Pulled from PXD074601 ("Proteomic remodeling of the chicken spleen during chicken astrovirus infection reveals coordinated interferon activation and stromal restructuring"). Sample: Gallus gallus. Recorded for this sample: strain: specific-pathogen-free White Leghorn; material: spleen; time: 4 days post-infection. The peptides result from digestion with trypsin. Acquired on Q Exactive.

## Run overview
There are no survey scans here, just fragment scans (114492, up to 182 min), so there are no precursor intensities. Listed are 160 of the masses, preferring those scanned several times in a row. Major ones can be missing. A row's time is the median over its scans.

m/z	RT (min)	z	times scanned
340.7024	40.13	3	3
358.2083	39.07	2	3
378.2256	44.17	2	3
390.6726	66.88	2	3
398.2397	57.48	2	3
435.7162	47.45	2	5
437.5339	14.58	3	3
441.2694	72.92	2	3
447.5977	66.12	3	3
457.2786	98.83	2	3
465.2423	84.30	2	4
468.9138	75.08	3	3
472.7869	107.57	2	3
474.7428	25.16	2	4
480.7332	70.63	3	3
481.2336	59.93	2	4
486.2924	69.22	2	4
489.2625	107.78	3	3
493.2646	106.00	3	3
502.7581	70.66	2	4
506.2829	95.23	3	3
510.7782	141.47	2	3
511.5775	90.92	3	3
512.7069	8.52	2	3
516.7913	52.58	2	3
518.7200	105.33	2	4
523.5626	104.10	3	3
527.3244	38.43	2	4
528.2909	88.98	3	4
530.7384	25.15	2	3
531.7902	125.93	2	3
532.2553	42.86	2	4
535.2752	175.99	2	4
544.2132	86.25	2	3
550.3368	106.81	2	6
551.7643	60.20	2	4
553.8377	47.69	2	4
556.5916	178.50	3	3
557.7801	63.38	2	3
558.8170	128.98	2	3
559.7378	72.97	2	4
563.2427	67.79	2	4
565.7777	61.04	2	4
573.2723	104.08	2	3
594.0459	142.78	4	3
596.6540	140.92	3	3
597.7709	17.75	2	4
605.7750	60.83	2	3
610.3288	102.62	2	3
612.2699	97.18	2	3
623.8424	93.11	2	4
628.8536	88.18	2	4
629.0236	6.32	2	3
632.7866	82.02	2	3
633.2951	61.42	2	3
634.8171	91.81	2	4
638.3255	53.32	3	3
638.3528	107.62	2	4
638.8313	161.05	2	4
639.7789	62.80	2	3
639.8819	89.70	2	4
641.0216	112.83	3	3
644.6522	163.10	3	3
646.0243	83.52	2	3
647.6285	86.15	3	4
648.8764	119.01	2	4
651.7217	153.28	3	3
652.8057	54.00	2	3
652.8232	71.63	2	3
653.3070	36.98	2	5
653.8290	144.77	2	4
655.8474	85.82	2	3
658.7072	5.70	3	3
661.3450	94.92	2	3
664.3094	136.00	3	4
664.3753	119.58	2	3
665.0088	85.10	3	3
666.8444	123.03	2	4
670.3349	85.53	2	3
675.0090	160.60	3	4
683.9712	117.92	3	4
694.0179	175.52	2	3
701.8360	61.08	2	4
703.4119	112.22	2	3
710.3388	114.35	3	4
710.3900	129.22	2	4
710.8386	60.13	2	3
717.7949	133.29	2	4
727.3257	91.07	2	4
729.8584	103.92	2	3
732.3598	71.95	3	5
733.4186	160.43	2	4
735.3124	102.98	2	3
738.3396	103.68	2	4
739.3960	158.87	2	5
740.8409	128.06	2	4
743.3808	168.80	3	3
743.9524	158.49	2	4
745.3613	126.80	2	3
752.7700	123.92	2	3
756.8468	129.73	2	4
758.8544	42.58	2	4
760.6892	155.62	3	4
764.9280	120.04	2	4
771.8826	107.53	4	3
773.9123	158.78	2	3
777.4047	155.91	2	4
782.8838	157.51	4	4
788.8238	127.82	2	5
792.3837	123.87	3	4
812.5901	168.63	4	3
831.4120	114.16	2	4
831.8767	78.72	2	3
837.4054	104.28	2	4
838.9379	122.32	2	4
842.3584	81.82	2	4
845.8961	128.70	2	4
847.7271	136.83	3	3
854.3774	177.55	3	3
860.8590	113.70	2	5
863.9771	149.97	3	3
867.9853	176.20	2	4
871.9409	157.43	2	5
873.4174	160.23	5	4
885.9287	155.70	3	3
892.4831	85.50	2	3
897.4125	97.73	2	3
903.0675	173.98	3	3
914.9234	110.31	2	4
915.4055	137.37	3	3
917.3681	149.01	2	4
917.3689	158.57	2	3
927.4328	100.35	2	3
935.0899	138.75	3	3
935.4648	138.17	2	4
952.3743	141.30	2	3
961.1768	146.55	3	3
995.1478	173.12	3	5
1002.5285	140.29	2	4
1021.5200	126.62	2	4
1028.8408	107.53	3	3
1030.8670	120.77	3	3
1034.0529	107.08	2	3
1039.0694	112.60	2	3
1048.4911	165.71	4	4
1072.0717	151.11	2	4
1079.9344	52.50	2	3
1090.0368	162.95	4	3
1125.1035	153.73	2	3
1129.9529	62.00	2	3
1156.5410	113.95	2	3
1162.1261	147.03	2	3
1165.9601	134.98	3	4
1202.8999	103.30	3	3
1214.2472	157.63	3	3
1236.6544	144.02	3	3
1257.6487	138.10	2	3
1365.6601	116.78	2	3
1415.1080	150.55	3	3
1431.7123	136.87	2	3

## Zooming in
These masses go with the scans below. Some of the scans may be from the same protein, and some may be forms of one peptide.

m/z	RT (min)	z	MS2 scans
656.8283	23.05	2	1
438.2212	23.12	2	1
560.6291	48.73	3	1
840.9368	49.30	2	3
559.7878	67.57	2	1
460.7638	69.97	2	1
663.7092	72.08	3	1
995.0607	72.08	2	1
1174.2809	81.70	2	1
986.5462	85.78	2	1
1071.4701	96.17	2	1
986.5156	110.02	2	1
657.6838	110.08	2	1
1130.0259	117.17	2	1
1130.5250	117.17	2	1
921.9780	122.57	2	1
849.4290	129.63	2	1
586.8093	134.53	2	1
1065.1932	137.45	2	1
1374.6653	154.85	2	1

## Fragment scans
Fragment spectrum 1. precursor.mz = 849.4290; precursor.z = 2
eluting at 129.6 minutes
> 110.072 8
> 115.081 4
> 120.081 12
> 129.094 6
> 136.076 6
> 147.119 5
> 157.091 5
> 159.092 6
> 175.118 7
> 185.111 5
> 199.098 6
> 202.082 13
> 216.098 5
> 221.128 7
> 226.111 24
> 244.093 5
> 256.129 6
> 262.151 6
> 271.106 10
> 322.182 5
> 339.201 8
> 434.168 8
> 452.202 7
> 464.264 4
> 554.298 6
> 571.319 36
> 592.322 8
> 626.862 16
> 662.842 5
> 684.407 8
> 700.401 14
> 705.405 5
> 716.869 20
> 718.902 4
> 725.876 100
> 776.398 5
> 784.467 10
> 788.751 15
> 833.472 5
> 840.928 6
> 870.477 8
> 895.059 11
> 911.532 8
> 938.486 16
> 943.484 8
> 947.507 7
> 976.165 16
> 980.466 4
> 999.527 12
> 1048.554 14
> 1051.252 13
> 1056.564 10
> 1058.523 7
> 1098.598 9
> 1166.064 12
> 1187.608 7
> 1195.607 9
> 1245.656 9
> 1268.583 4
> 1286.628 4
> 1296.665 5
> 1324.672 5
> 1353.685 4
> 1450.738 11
Explained peaks: no ion series assigned
Top candidate: no peptide assigned
Several fragments fit a peptide of similar m/z: FTPGTFTNQIQAAFR [z=2] - 175.118 y1 | 464.264 y4 | 592.322 y5 | 705.405 y6 | 947.507 y8 | 1048.554 y9 | 1296.665 y11 | 1353.685 y12 | 1450.738 y13

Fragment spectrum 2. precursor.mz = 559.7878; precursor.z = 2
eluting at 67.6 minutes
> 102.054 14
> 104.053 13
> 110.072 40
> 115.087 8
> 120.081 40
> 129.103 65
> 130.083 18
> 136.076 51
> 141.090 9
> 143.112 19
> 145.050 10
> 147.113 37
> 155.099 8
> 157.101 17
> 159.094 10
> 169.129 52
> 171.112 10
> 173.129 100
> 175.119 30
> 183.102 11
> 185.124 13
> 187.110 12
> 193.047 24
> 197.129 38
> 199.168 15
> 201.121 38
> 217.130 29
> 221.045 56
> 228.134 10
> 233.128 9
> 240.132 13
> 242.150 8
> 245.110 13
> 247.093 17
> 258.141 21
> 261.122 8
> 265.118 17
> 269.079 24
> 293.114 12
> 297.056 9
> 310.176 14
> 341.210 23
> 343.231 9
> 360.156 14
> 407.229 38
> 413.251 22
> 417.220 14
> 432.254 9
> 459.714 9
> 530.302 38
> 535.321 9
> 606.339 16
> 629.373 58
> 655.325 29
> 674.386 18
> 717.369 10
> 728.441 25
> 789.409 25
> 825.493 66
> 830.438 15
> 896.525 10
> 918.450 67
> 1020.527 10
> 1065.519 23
Explained peaks: 102.054 imm E | 173.129 a2 | 175.119 y1 | 201.121 b2 | 432.254 y3 | 674.386 y5 | 789.409 y6 | 918.450 y7
Top candidate: TVEDLEKER, 0.98
From: Microtubule-associated protein RP/EB family member 1 (MAPRE1, Q5ZLC7)

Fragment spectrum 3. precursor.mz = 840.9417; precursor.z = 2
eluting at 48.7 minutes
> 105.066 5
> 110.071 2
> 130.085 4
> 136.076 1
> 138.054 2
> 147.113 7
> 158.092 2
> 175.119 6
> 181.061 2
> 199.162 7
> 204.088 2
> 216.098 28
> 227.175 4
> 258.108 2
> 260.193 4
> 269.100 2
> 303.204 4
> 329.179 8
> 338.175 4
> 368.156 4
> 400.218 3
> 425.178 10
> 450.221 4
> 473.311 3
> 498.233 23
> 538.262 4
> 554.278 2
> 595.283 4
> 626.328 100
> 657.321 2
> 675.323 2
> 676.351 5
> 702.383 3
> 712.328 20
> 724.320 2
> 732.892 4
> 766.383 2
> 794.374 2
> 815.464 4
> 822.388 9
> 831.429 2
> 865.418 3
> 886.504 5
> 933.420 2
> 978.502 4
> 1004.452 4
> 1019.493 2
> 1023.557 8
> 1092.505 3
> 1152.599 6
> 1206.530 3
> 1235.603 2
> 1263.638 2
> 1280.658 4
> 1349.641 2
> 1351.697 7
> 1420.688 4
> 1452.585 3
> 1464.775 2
Explained peaks: 110.071 imm H | 130.085 y1-NH3 | 147.113 y1 | 216.098 b2 | 260.193 y2 | 329.179 b3 | 400.218 b4 | 657.321 b6 | 675.323 b12 2+ | 676.351 y12 2+ | 702.383 y6 | 732.892 y13 2+ | 766.383 a7 | 794.374 b7 | 815.464 y7 | 831.429 prec-H2O 2+ | 865.418 b8 | 886.504 y8 | 978.502 b9 | 1023.557 y9 | 1152.599 y10 | 1235.603 b11 | 1263.638 y11-NH3 | 1280.658 y11 | 1349.641 b12 | 1351.697 y12 | 1420.688 b13 | 1464.775 y13
Top candidate: SQIAQEHALQENAIK isolated at M+1, 0.99
From: Negative regulator of ubiquitin like proteins 1 (NUB1, E1BZ00)

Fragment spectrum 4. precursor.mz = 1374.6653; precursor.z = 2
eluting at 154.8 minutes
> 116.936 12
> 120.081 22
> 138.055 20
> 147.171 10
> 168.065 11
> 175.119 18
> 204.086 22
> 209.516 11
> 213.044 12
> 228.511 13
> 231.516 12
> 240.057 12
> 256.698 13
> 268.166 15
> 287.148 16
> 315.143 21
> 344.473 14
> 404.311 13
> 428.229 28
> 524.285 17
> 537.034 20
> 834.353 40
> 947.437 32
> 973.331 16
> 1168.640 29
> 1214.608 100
Explained peaks: 268.166 int(PGL) | 287.148 a2 | 315.143 b2 | 428.229 b3 | 524.285 b4-NH3 | 834.353 y6 | 947.437 y7 | 1214.608 y10
Top candidate: QWLIEQIDSEQYPGLIWENEEK isolated at M+1, 0.60; or other, 0.40
From: Interferon regulatory factor 8 (IRF8, Q90871), if the peptide is right

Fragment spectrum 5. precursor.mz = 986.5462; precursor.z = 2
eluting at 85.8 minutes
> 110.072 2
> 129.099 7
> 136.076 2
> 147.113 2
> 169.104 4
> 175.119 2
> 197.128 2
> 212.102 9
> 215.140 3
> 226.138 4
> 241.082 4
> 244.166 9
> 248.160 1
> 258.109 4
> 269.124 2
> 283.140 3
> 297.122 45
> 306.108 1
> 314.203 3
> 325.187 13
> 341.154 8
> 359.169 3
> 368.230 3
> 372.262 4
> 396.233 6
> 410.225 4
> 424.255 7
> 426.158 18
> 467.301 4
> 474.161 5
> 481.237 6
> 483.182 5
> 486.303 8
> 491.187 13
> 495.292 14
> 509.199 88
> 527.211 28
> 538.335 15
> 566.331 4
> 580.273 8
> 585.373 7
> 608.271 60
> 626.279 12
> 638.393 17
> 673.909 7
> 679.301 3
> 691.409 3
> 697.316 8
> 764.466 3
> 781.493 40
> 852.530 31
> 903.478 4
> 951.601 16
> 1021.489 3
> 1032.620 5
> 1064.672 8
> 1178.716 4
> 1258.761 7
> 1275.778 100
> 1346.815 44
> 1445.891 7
Explained peaks: 147.113 y1 | 197.128 int(PV) | 212.102 int(PN) | 244.166 y2 | 258.109 int(QE) | 269.124 a3 | 283.140 int(APN) | 297.122 b3 | 325.187 int(PNL) | 372.262 y3 | 424.255 int(PNLV) | 426.158 b4 | 486.303 y4 | 495.292 int(PNLVA) | 509.199 b5-H2O | 527.211 b5 | 538.335 int(PVVNK) | 585.373 y5 | 608.271 b6-H2O | 626.279 b6 | 638.393 y12 2+ | 673.909 y13 2+ | 679.301 b7-H2O | 697.316 b7 | 764.466 y7-NH3 | 781.493 y7 | 852.530 y8 | 951.601 y9 | 1021.489 b10 | 1064.672 y10 | 1178.716 y11 | 1258.761 y12-NH3 | 1275.778 y12 | 1346.815 y13 | 1445.891 y14
Top candidate: [Gln->pyro-Glu]-QGQETVAPNLVAPVVNKPK, 0.99
From: Microtubule-associated protein RP/EB family member 1 (MAPRE1, Q5ZLC7)

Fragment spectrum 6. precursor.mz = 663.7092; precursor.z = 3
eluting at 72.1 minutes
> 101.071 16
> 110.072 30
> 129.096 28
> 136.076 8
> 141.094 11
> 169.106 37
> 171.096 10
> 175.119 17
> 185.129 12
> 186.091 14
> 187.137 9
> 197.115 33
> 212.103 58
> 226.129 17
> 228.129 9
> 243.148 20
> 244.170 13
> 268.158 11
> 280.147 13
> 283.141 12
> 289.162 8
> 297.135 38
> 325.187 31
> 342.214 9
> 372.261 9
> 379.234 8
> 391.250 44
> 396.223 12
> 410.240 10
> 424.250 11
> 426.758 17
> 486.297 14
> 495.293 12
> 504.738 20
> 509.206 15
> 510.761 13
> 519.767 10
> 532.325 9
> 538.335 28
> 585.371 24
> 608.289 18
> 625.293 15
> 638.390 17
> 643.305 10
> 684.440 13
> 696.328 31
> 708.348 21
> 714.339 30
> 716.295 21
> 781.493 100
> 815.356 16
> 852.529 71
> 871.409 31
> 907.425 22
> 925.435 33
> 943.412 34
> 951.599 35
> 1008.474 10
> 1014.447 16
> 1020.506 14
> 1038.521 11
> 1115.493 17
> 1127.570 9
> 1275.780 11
Compared with scan 5, the neutral mass is about 17.03 Da heavier. Recurring here: that scan's y3, y5, y7, y8, y9, y12 and y12 2+. Moved by the same mass: that scan's b6 to 643.305, b7 to 714.339, b10 to 1038.521.
Explained peaks: 101.071 a1 | 212.103 int(PN) | 283.141 int(APN) | 325.187 int(PNL) | 342.214 int(VNK) | 372.261 y3 | 391.250 y7 2+ | 396.223 int(APNL) | 410.240 int(PVVN) | 495.293 int(PNLVA) | 538.335 int(PVVNK) | 585.371 y5 | 625.293 b6-H2O | 638.390 y12 2+ | 643.305 b6 | 684.440 y6 | 696.328 b7-H2O | 714.339 b7 | 781.493 y7 | 852.529 y8 | 907.425 b9-H2O | 925.435 b9 | 951.599 y9 | 1020.506 b10-H2O | 1038.521 b10 | 1275.780 y12
Top candidate: QGQETVAPNLVAPVVNKPK, 0.99
From: Microtubule-associated protein RP/EB family member 1 (MAPRE1, Q5ZLC7)

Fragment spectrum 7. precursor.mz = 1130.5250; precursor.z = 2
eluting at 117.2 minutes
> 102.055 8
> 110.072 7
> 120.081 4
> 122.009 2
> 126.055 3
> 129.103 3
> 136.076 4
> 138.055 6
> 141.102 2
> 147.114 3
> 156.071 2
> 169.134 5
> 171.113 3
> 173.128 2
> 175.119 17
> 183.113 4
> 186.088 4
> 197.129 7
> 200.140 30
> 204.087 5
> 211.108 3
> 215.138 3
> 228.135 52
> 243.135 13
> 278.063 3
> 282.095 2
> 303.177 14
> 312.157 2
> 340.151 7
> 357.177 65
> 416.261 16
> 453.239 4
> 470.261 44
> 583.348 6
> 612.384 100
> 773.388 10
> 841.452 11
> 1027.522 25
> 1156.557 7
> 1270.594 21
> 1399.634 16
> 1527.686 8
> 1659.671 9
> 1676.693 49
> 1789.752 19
Explained peaks: 102.055 imm E | 169.134 int(PV-CO) | 175.119 y1 | 197.129 int(PV) | 200.140 a2 | 211.108 b2-NH3 | 215.138 int(IE-CO) | 228.135 b2 | 243.135 int(IE) | 278.063 int(C[Methylthio]Q) | 303.177 y2 | 312.157 int(DPV) | 340.151 b3-NH3 | 357.177 b3 | 416.261 y3 | 453.239 b4-NH3 | 470.261 b4 | 583.348 b5 | 612.384 y5 | 841.452 y7 | 1027.522 y9 | 1156.557 y10 | 1270.594 y11 | 1399.634 y12 | 1527.686 y13 | 1659.671 y14-NH3 | 1676.693 y14
Top candidate: NIELIC[Methylthio]QENEGENDPVLQR isolated at M+1, 0.99
From: Microtubule-associated protein RP/EB family member 1 (MAPRE1, Q5ZLC7)

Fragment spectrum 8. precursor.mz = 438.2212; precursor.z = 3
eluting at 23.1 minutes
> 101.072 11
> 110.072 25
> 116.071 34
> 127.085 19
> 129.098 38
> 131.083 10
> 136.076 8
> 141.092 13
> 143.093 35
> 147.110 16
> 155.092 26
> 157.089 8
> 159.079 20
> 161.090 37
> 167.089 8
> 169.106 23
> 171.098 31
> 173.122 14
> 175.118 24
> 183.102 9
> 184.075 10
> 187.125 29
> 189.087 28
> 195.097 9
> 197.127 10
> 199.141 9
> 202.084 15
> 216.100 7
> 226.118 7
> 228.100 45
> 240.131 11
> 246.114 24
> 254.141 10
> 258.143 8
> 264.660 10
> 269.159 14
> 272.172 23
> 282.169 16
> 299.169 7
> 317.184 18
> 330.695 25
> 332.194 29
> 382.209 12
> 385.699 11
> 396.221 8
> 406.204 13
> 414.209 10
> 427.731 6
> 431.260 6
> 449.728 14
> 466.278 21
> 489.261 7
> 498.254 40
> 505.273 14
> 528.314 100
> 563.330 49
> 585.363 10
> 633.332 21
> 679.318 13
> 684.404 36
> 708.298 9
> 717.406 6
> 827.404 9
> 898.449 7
Explained peaks: 101.072 imm Q | 110.072 imm H | 147.110 y1 | 197.127 b2-H2O | 332.194 y3 | 427.731 y8 2+
Top candidate: TLEDQGVTHNAK, 0.55; or other, 0.45
From: Negative regulator of ubiquitin like proteins 1 (NUB1, E1BZ00), if the peptide is right

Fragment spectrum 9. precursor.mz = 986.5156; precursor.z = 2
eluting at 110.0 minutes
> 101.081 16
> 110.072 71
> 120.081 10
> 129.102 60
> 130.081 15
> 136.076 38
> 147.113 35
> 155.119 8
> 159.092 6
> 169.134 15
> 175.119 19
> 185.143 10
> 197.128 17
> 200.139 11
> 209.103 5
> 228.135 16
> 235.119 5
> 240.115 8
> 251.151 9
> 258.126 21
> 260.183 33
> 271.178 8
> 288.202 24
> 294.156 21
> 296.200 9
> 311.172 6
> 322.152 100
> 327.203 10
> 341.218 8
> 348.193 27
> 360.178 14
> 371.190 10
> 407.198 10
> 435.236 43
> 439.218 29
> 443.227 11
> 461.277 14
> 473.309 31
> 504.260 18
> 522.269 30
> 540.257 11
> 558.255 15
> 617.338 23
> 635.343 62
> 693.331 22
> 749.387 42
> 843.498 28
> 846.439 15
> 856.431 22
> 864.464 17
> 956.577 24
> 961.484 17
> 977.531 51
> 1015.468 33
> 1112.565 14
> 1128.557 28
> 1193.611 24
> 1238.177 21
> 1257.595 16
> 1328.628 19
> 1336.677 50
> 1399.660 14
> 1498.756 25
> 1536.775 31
Explained peaks: 129.102 y1-H2O | 147.113 y1 | 200.139 b2 | 271.178 b3 | 311.172 b4-NH3 | 327.203 int(INV) | 443.227 b5 | 473.309 y4 | 558.255 b6 | 693.331 b14 2+ | 843.498 y7 | 856.431 b17 2+ | 956.577 y8 | 1015.468 b11 | 1128.557 b12 | 1257.595 b13 | 1498.756 b15
Top candidate: KAAGDDESAGLIEQINVLK isolated at M+1, 0.90
From: Microtubule-associated protein RP/EB family member 1 (MAPRE1, Q5ZLC7)

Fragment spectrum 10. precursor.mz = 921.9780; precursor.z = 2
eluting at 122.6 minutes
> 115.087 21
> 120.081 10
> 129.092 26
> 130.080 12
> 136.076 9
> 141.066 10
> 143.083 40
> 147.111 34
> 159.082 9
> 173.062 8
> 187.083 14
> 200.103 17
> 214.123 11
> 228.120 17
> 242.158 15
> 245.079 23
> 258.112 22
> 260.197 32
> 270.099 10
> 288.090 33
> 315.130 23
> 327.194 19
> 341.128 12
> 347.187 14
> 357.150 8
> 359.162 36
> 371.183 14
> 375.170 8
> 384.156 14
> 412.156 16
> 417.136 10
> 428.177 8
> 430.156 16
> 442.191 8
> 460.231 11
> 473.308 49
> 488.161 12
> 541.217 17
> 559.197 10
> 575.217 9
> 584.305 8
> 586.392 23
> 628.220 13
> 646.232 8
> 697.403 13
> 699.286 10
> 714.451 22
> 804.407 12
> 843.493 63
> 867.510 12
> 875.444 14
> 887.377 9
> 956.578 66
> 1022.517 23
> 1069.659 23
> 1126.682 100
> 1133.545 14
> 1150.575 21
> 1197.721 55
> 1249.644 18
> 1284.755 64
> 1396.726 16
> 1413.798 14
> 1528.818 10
Explained peaks: 115.087 a2 | 143.083 b2 | 147.111 y1 | 200.103 b3 | 245.079 int(DE) | 260.197 y2 | 315.130 b4 | 430.156 b5 | 473.308 y4 | 559.197 b6 | 586.392 y5 | 628.220 b7-H2O | 646.232 b7 | 714.451 y6 | 843.493 y7 | 887.377 b10 | 956.578 y8 | 1069.659 y9 | 1126.682 y10 | 1197.721 y11 | 1284.755 y12 | 1413.798 y13 | 1528.818 y14
Top candidate: AAGDDESAGLIEQINVLK, 0.99
From: Microtubule-associated protein RP/EB family member 1 (MAPRE1, Q5ZLC7)
Further peaks fit a co-eluting peptide: STGEAFVQFASQEIAEK [z=2] - 804.407 y7 | 875.444 y8 | 1022.517 y9 | 1150.575 y10 | 1249.644 y11

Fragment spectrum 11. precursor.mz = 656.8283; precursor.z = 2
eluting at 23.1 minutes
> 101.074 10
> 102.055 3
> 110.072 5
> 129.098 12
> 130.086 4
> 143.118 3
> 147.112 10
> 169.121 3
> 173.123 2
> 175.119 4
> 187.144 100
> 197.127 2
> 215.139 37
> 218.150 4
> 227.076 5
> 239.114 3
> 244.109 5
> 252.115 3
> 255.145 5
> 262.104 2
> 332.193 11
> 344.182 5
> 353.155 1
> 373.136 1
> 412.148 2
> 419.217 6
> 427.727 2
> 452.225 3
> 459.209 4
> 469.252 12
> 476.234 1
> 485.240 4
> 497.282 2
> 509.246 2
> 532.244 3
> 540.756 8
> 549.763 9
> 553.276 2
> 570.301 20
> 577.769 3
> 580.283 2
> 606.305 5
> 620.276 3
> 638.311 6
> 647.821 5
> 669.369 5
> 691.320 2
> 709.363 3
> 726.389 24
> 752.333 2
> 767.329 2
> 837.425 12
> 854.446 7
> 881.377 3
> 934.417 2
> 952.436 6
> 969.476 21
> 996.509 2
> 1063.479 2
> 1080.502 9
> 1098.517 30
Explained peaks: 102.055 imm E | 110.072 imm H | 130.086 y1-NH3 | 147.112 y1 | 187.144 a2 | 197.127 b2-H2O | 215.139 b2 | 218.150 y2 | 239.114 int(TH) | 332.193 y3 | 344.182 b3 | 353.155 int(THN) | 373.136 int(EDQ) | 419.217 y8-NH3 2+ | 427.727 y8 2+ | 452.225 y4-NH3 | 459.209 b4 | 469.252 y4 | 476.234 y9-H2O 2+ | 485.240 y9 2+ | 540.756 y10-H2O 2+ | 549.763 y10 2+ | 553.276 y5-NH3 | 570.301 y5 | 606.305 y11 2+ | 647.821 prec-H2O 2+ | 669.369 y6 | 709.363 y7-NH3 | 726.389 y7 | 837.425 y8-NH3 | 854.446 y8 | 969.476 y9 | 1080.502 y10-H2O | 1098.517 y10
Top candidate: TLEDQGVTHNAK, 0.99
From: Negative regulator of ubiquitin like proteins 1 (NUB1, E1BZ00)

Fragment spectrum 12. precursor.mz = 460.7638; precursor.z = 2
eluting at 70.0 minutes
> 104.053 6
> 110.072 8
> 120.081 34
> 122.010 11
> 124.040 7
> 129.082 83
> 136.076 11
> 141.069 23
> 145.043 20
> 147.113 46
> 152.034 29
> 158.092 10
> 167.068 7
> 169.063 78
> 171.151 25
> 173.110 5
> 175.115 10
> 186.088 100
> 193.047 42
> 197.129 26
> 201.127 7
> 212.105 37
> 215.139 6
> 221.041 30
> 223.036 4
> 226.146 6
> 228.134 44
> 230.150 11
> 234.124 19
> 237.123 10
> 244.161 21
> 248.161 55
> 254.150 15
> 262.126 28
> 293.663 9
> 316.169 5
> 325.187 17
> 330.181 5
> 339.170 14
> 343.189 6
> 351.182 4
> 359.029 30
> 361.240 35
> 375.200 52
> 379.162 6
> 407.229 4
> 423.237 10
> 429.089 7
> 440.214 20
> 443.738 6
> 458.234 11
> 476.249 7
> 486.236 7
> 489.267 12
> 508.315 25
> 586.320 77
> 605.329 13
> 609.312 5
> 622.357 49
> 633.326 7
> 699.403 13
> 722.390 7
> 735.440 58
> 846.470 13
Explained peaks: 120.081 imm F | 147.113 y1 | 158.092 a2 | 169.063 b2-NH3 | 186.088 b2 | 230.150 y2-H2O | 248.161 y2 | 375.200 int(INF) | 476.249 int(NFLT) | 508.315 y4 | 605.329 y5-NH3 | 622.357 y5 | 735.440 y6 | 846.470 y7-NH3
Top candidate: GQINFLTK, 0.99
From: Transmembrane p24 trafficking protein 6 (TMED6, A0A8V0Y591)

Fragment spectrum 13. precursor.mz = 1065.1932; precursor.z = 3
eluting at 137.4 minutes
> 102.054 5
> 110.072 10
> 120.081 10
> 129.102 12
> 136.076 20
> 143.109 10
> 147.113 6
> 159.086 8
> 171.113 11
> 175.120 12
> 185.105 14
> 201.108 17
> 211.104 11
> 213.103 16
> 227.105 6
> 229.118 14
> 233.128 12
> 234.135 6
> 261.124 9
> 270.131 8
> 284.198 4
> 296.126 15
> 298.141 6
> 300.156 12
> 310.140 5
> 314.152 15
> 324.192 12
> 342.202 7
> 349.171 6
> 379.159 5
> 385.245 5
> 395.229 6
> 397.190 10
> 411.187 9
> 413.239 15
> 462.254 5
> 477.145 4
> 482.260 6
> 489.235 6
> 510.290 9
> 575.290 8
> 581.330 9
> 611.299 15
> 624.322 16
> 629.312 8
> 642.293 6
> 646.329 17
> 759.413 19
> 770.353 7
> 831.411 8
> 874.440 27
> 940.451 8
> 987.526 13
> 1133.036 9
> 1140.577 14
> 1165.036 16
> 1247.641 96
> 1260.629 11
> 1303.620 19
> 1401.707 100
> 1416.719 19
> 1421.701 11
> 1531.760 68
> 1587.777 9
Explained peaks: 102.054 imm E | 136.076 imm Y | 171.113 b2 | 175.120 y1 | 229.118 int(LD) | 233.128 int(PY-CO) | 261.124 int(PY) | 300.156 b3 | 342.202 int(LDI) | 385.245 a4 | 395.229 b4-H2O | 413.239 b4 | 489.235 int(YLDP) | 575.290 y5 | 624.322 y11 2+ | 646.329 y6 | 759.413 y7 | 831.411 y15 2+ | 874.440 y8 | 987.526 y9 | 1140.577 b10 | 1247.641 y11 | 1416.719 b12 | 1421.701 b25-H2O 2+ | 1531.760 b13
Top candidate: GLEILAEREEYLDPDTTPYLDIANQTGR isolated at M+1, 0.90
From: Negative regulator of ubiquitin like proteins 1 (NUB1, E1BZ00)

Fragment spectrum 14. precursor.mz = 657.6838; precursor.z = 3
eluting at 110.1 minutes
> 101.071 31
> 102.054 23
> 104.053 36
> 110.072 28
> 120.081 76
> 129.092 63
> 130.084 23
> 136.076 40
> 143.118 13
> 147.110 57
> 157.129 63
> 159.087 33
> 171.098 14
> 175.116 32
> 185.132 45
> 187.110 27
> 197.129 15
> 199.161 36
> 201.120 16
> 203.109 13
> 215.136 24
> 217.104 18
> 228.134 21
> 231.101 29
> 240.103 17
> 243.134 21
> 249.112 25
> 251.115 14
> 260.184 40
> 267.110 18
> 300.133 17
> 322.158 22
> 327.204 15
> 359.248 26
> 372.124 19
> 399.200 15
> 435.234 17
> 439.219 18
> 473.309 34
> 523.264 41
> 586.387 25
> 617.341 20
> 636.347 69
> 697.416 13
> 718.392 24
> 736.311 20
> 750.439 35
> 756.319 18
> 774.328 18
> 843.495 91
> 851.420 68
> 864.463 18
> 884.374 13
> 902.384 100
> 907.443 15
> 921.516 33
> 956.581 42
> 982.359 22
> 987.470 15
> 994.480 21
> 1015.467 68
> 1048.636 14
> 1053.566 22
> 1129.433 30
Relative to scan 10, this peptide measures about 128.09 Da heavier. Recurring here: that scan's y1, y4, y5, y7 and y8. Moved by the same mass: scan 10's b7 to 774.328 (b8 here), b10 to 1015.467 (b11 here).
Explained peaks: 101.071 imm Q | 102.054 imm E | 130.084 y1-NH3 | 147.110 y1 | 327.204 int(INV) | 473.309 y4 | 586.387 y5 | 697.416 y6-NH3 | 756.319 b8-H2O | 774.328 b8 | 843.495 y7 | 884.374 b10-H2O | 902.384 b10 | 956.581 y8 | 987.470 a11 | 1015.467 b11
Top candidate: KAAGDDESAGLIEQINVLK, 0.90
From: Microtubule-associated protein RP/EB family member 1 (MAPRE1, Q5ZLC7)

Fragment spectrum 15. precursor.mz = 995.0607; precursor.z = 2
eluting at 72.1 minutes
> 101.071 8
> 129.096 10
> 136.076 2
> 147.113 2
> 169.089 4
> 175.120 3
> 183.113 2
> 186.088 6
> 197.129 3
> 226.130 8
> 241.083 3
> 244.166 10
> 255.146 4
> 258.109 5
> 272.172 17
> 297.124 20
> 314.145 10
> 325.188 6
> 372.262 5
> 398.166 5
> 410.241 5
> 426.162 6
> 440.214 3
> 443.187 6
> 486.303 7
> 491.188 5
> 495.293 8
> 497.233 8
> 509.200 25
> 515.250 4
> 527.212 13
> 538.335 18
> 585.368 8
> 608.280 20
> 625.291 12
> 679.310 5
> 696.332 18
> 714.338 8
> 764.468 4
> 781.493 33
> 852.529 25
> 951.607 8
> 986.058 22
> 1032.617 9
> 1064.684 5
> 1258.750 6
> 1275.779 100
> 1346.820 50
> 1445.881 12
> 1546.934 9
Same neutral mass as scan 6, in a different charge state and at about the same time. Shared peaks include that scan's b7, y3, y5, y7, y8, y9 and y12.
Explained peaks: 101.071 a1 | 147.113 y1 | 186.088 b2 | 197.129 int(PV) | 244.166 y2 | 258.109 int(QE) | 297.124 b3-NH3 | 314.145 b3 | 325.188 int(PNL) | 372.262 y3 | 410.241 int(PVVN) | 426.162 b4-NH3 | 443.187 b4 | 486.303 y4 | 495.293 int(PNLVA) | 527.212 b5-NH3 | 538.335 int(PVVNK) | 585.368 y5 | 625.291 b6-H2O | 696.332 b7-H2O | 714.338 b7 | 764.468 y7-NH3 | 781.493 y7 | 852.529 y8 | 951.607 y9 | 986.058 prec-H2O 2+ | 1064.684 y10 | 1258.750 y12-NH3 | 1275.779 y12 | 1346.820 y13 | 1445.881 y14 | 1546.934 y15
Top candidate: QGQETVAPNLVAPVVNKPK, 0.99
From: Microtubule-associated protein RP/EB family member 1 (MAPRE1, Q5ZLC7)

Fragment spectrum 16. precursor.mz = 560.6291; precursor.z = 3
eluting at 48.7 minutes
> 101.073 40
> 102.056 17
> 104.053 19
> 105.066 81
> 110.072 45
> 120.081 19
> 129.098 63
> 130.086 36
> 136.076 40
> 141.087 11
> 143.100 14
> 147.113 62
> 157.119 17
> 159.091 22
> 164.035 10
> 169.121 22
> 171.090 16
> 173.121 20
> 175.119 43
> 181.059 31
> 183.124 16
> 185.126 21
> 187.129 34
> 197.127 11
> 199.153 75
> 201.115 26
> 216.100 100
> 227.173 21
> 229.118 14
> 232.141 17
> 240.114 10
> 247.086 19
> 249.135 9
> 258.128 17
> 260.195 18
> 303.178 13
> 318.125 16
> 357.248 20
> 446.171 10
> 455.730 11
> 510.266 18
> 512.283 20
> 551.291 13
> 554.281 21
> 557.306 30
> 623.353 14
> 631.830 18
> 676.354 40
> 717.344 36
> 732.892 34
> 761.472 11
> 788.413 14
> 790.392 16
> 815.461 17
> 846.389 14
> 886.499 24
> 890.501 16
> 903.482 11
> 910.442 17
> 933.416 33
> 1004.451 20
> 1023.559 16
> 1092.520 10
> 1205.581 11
Explained peaks: 102.056 imm E | 110.072 imm H | 130.086 y1-NH3 | 147.113 y1 | 216.100 b2 | 260.195 y2 | 510.266 b5-H2O | 512.283 y9 2+ | 631.830 y11-H2O 2+ | 676.354 y12 2+ | 732.892 y13 2+ | 788.413 y14-NH3 2+ | 815.461 y7 | 886.499 y8 | 1023.559 y9
Top candidate: SQIAQEHALQENAIK, 0.99
From: Negative regulator of ubiquitin like proteins 1 (NUB1, E1BZ00)

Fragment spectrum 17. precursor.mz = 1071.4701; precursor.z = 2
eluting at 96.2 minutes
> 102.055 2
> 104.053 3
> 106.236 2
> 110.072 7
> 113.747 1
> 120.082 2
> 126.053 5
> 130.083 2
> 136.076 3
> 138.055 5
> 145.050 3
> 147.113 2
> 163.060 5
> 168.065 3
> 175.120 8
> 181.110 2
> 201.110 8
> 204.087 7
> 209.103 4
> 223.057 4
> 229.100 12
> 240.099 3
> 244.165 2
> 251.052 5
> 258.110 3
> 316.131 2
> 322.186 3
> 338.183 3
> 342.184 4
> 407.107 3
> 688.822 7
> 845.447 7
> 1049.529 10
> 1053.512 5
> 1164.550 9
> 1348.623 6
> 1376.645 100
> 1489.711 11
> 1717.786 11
Explained peaks: 102.055 imm E | 104.053 imm M | 136.076 imm Y | 175.120 y1 | 223.057 a2 | 229.100 int(PM) | 240.099 int(QE-H2O) | 251.052 b2 | 258.110 int(QE) | 316.131 int(SPM) | 338.183 y2 | 342.184 int(PML) | 407.107 b4-H2O | 688.822 y11 2+ | 1049.529 y8 | 1164.550 y9 | 1376.645 y11 | 1489.711 y12
Top candidate: TC[Methylthio]SSPMLPDDVQQEQVYR, 0.90
From: Interferon regulatory factor 8 (IRF8, Q90871)

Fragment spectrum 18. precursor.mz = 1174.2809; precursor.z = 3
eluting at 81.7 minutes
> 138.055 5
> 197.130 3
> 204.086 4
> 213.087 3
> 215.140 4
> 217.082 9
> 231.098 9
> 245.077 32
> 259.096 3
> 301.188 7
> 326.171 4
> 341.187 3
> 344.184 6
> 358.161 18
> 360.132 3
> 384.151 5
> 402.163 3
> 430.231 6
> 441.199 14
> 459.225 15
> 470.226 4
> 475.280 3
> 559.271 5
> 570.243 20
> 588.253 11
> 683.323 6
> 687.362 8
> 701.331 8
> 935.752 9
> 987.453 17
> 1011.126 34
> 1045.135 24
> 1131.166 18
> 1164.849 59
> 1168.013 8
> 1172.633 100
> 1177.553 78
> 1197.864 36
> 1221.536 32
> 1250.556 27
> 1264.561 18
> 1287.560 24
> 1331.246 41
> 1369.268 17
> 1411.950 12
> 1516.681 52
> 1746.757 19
Explained peaks: no ion series assigned
Top candidate: none found

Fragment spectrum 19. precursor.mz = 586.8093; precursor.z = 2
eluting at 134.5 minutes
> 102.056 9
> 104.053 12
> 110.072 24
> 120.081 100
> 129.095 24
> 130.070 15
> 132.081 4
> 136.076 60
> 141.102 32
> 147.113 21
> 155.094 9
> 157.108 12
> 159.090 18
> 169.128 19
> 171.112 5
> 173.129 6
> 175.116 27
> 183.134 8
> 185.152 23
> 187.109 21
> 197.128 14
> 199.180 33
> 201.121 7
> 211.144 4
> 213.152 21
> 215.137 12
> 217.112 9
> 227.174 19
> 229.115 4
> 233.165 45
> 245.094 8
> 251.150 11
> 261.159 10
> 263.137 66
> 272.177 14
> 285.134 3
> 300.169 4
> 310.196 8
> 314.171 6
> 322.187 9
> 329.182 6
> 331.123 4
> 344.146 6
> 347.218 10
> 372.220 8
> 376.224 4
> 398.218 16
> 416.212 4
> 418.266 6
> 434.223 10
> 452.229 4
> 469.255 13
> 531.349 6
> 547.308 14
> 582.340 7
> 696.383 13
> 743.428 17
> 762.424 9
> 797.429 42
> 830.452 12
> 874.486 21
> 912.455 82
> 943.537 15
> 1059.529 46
Explained peaks: 120.081 imm F | 157.108 y1-H2O | 233.165 a2 | 261.159 b2 | 322.187 y2 | 329.182 int(TNL) | 331.123 int(DTN) | 452.229 y3-NH3 | 469.255 y3 | 582.340 y4 | 696.383 y5 | 797.429 y6 | 912.455 y7 | 1059.529 y8
Top candidate: IFDTNLFFR, 0.99
From: Interferon regulatory factor 8 (IRF8, Q90871)

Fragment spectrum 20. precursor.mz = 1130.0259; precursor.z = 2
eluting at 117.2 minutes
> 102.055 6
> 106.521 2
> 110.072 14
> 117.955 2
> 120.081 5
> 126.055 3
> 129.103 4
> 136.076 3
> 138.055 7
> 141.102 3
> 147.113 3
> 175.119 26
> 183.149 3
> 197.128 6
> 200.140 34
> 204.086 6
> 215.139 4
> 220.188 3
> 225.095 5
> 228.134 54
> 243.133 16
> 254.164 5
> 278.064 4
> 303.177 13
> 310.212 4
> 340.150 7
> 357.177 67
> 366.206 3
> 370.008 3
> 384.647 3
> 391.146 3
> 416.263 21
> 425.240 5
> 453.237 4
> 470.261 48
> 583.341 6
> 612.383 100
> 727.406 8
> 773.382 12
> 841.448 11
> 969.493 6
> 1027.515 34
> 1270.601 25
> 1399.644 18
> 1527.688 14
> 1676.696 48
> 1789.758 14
Explained peaks: 102.055 imm E | 175.119 y1 | 197.128 int(PV) | 200.140 a2 | 215.139 int(IE-CO) | 228.134 b2 | 243.133 int(IE) | 278.064 int(C[Methylthio]Q) | 303.177 y2 | 310.212 int(PVL) | 340.150 b3-NH3 | 357.177 b3 | 391.146 int(IC[Methylthio]Q) | 416.263 y3 | 425.240 int(DPVL) | 453.237 b4-NH3 | 470.261 b4 | 583.341 b5 | 612.383 y5 | 727.406 y6 | 841.448 y7 | 1027.515 y9 | 1270.601 y11 | 1399.644 y12 | 1527.688 y13 | 1676.696 y14
Top candidate: NIELIC[Methylthio]QENEGENDPVLQR, 0.99
From: Microtubule-associated protein RP/EB family member 1 (MAPRE1, Q5ZLC7)

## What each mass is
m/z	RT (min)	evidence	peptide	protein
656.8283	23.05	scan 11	TLEDQGVTHNAK	NUB1
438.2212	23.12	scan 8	TLEDQGVTHNAK (uncertain)	NUB1, if the peptide is right
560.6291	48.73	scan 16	SQIAQEHALQENAIK	NUB1
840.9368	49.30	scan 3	SQIAQEHALQENAIK isolated at M+1	NUB1
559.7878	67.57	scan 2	TVEDLEKER	MAPRE1
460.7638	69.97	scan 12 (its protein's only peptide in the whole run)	GQINFLTK	TMED6 (rests on one peptide)
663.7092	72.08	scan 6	QGQETVAPNLVAPVVNKPK	MAPRE1
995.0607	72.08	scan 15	QGQETVAPNLVAPVVNKPK	MAPRE1
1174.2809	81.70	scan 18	unknown	-
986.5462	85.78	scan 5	[Gln->pyro-Glu]-QGQETVAPNLVAPVVNKPK	MAPRE1
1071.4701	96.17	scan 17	TC[Methylthio]SSPMLPDDVQQEQVYR	IRF8
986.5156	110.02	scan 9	KAAGDDESAGLIEQINVLK isolated at M+1	MAPRE1
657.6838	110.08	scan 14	KAAGDDESAGLIEQINVLK	MAPRE1
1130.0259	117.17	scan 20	NIELIC[Methylthio]QENEGENDPVLQR	MAPRE1
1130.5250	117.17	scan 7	NIELIC[Methylthio]QENEGENDPVLQR isolated at M+1	MAPRE1
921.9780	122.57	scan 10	AAGDDESAGLIEQINVLK	MAPRE1
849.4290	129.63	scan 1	unknown	-
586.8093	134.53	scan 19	IFDTNLFFR	IRF8
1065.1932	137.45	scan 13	GLEILAEREEYLDPDTTPYLDIANQTGR isolated at M+1	NUB1
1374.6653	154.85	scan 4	QWLIEQIDSEQYPGLIWENEEK isolated at M+1 (uncertain)	IRF8, if the peptide is right

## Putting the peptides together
- Scans 2, 5, 6, 7, 9, 10, 14, 15 and 20: 5 peptides of Microtubule-associated protein RP/EB family member 1 (MAPRE1, Q5ZLC7). These scans cover residues 131-149, 176-194, 196-204 and 213-231 of its 258 residues.
- Scans 3, 11, 13 and 16: 3 peptides of Negative regulator of ubiquitin like proteins 1 (NUB1, E1BZ00). These scans cover residues 112-126, 139-150 and 190-217 of its 611 residues. Scan 8 may belong here too.
- Scans 17 and 19: 2 peptides of Interferon regulatory factor 8 (IRF8, Q90871). These scans cover residues 323-331 and 386-403 of its 425 residues. Scan 4 may belong here too.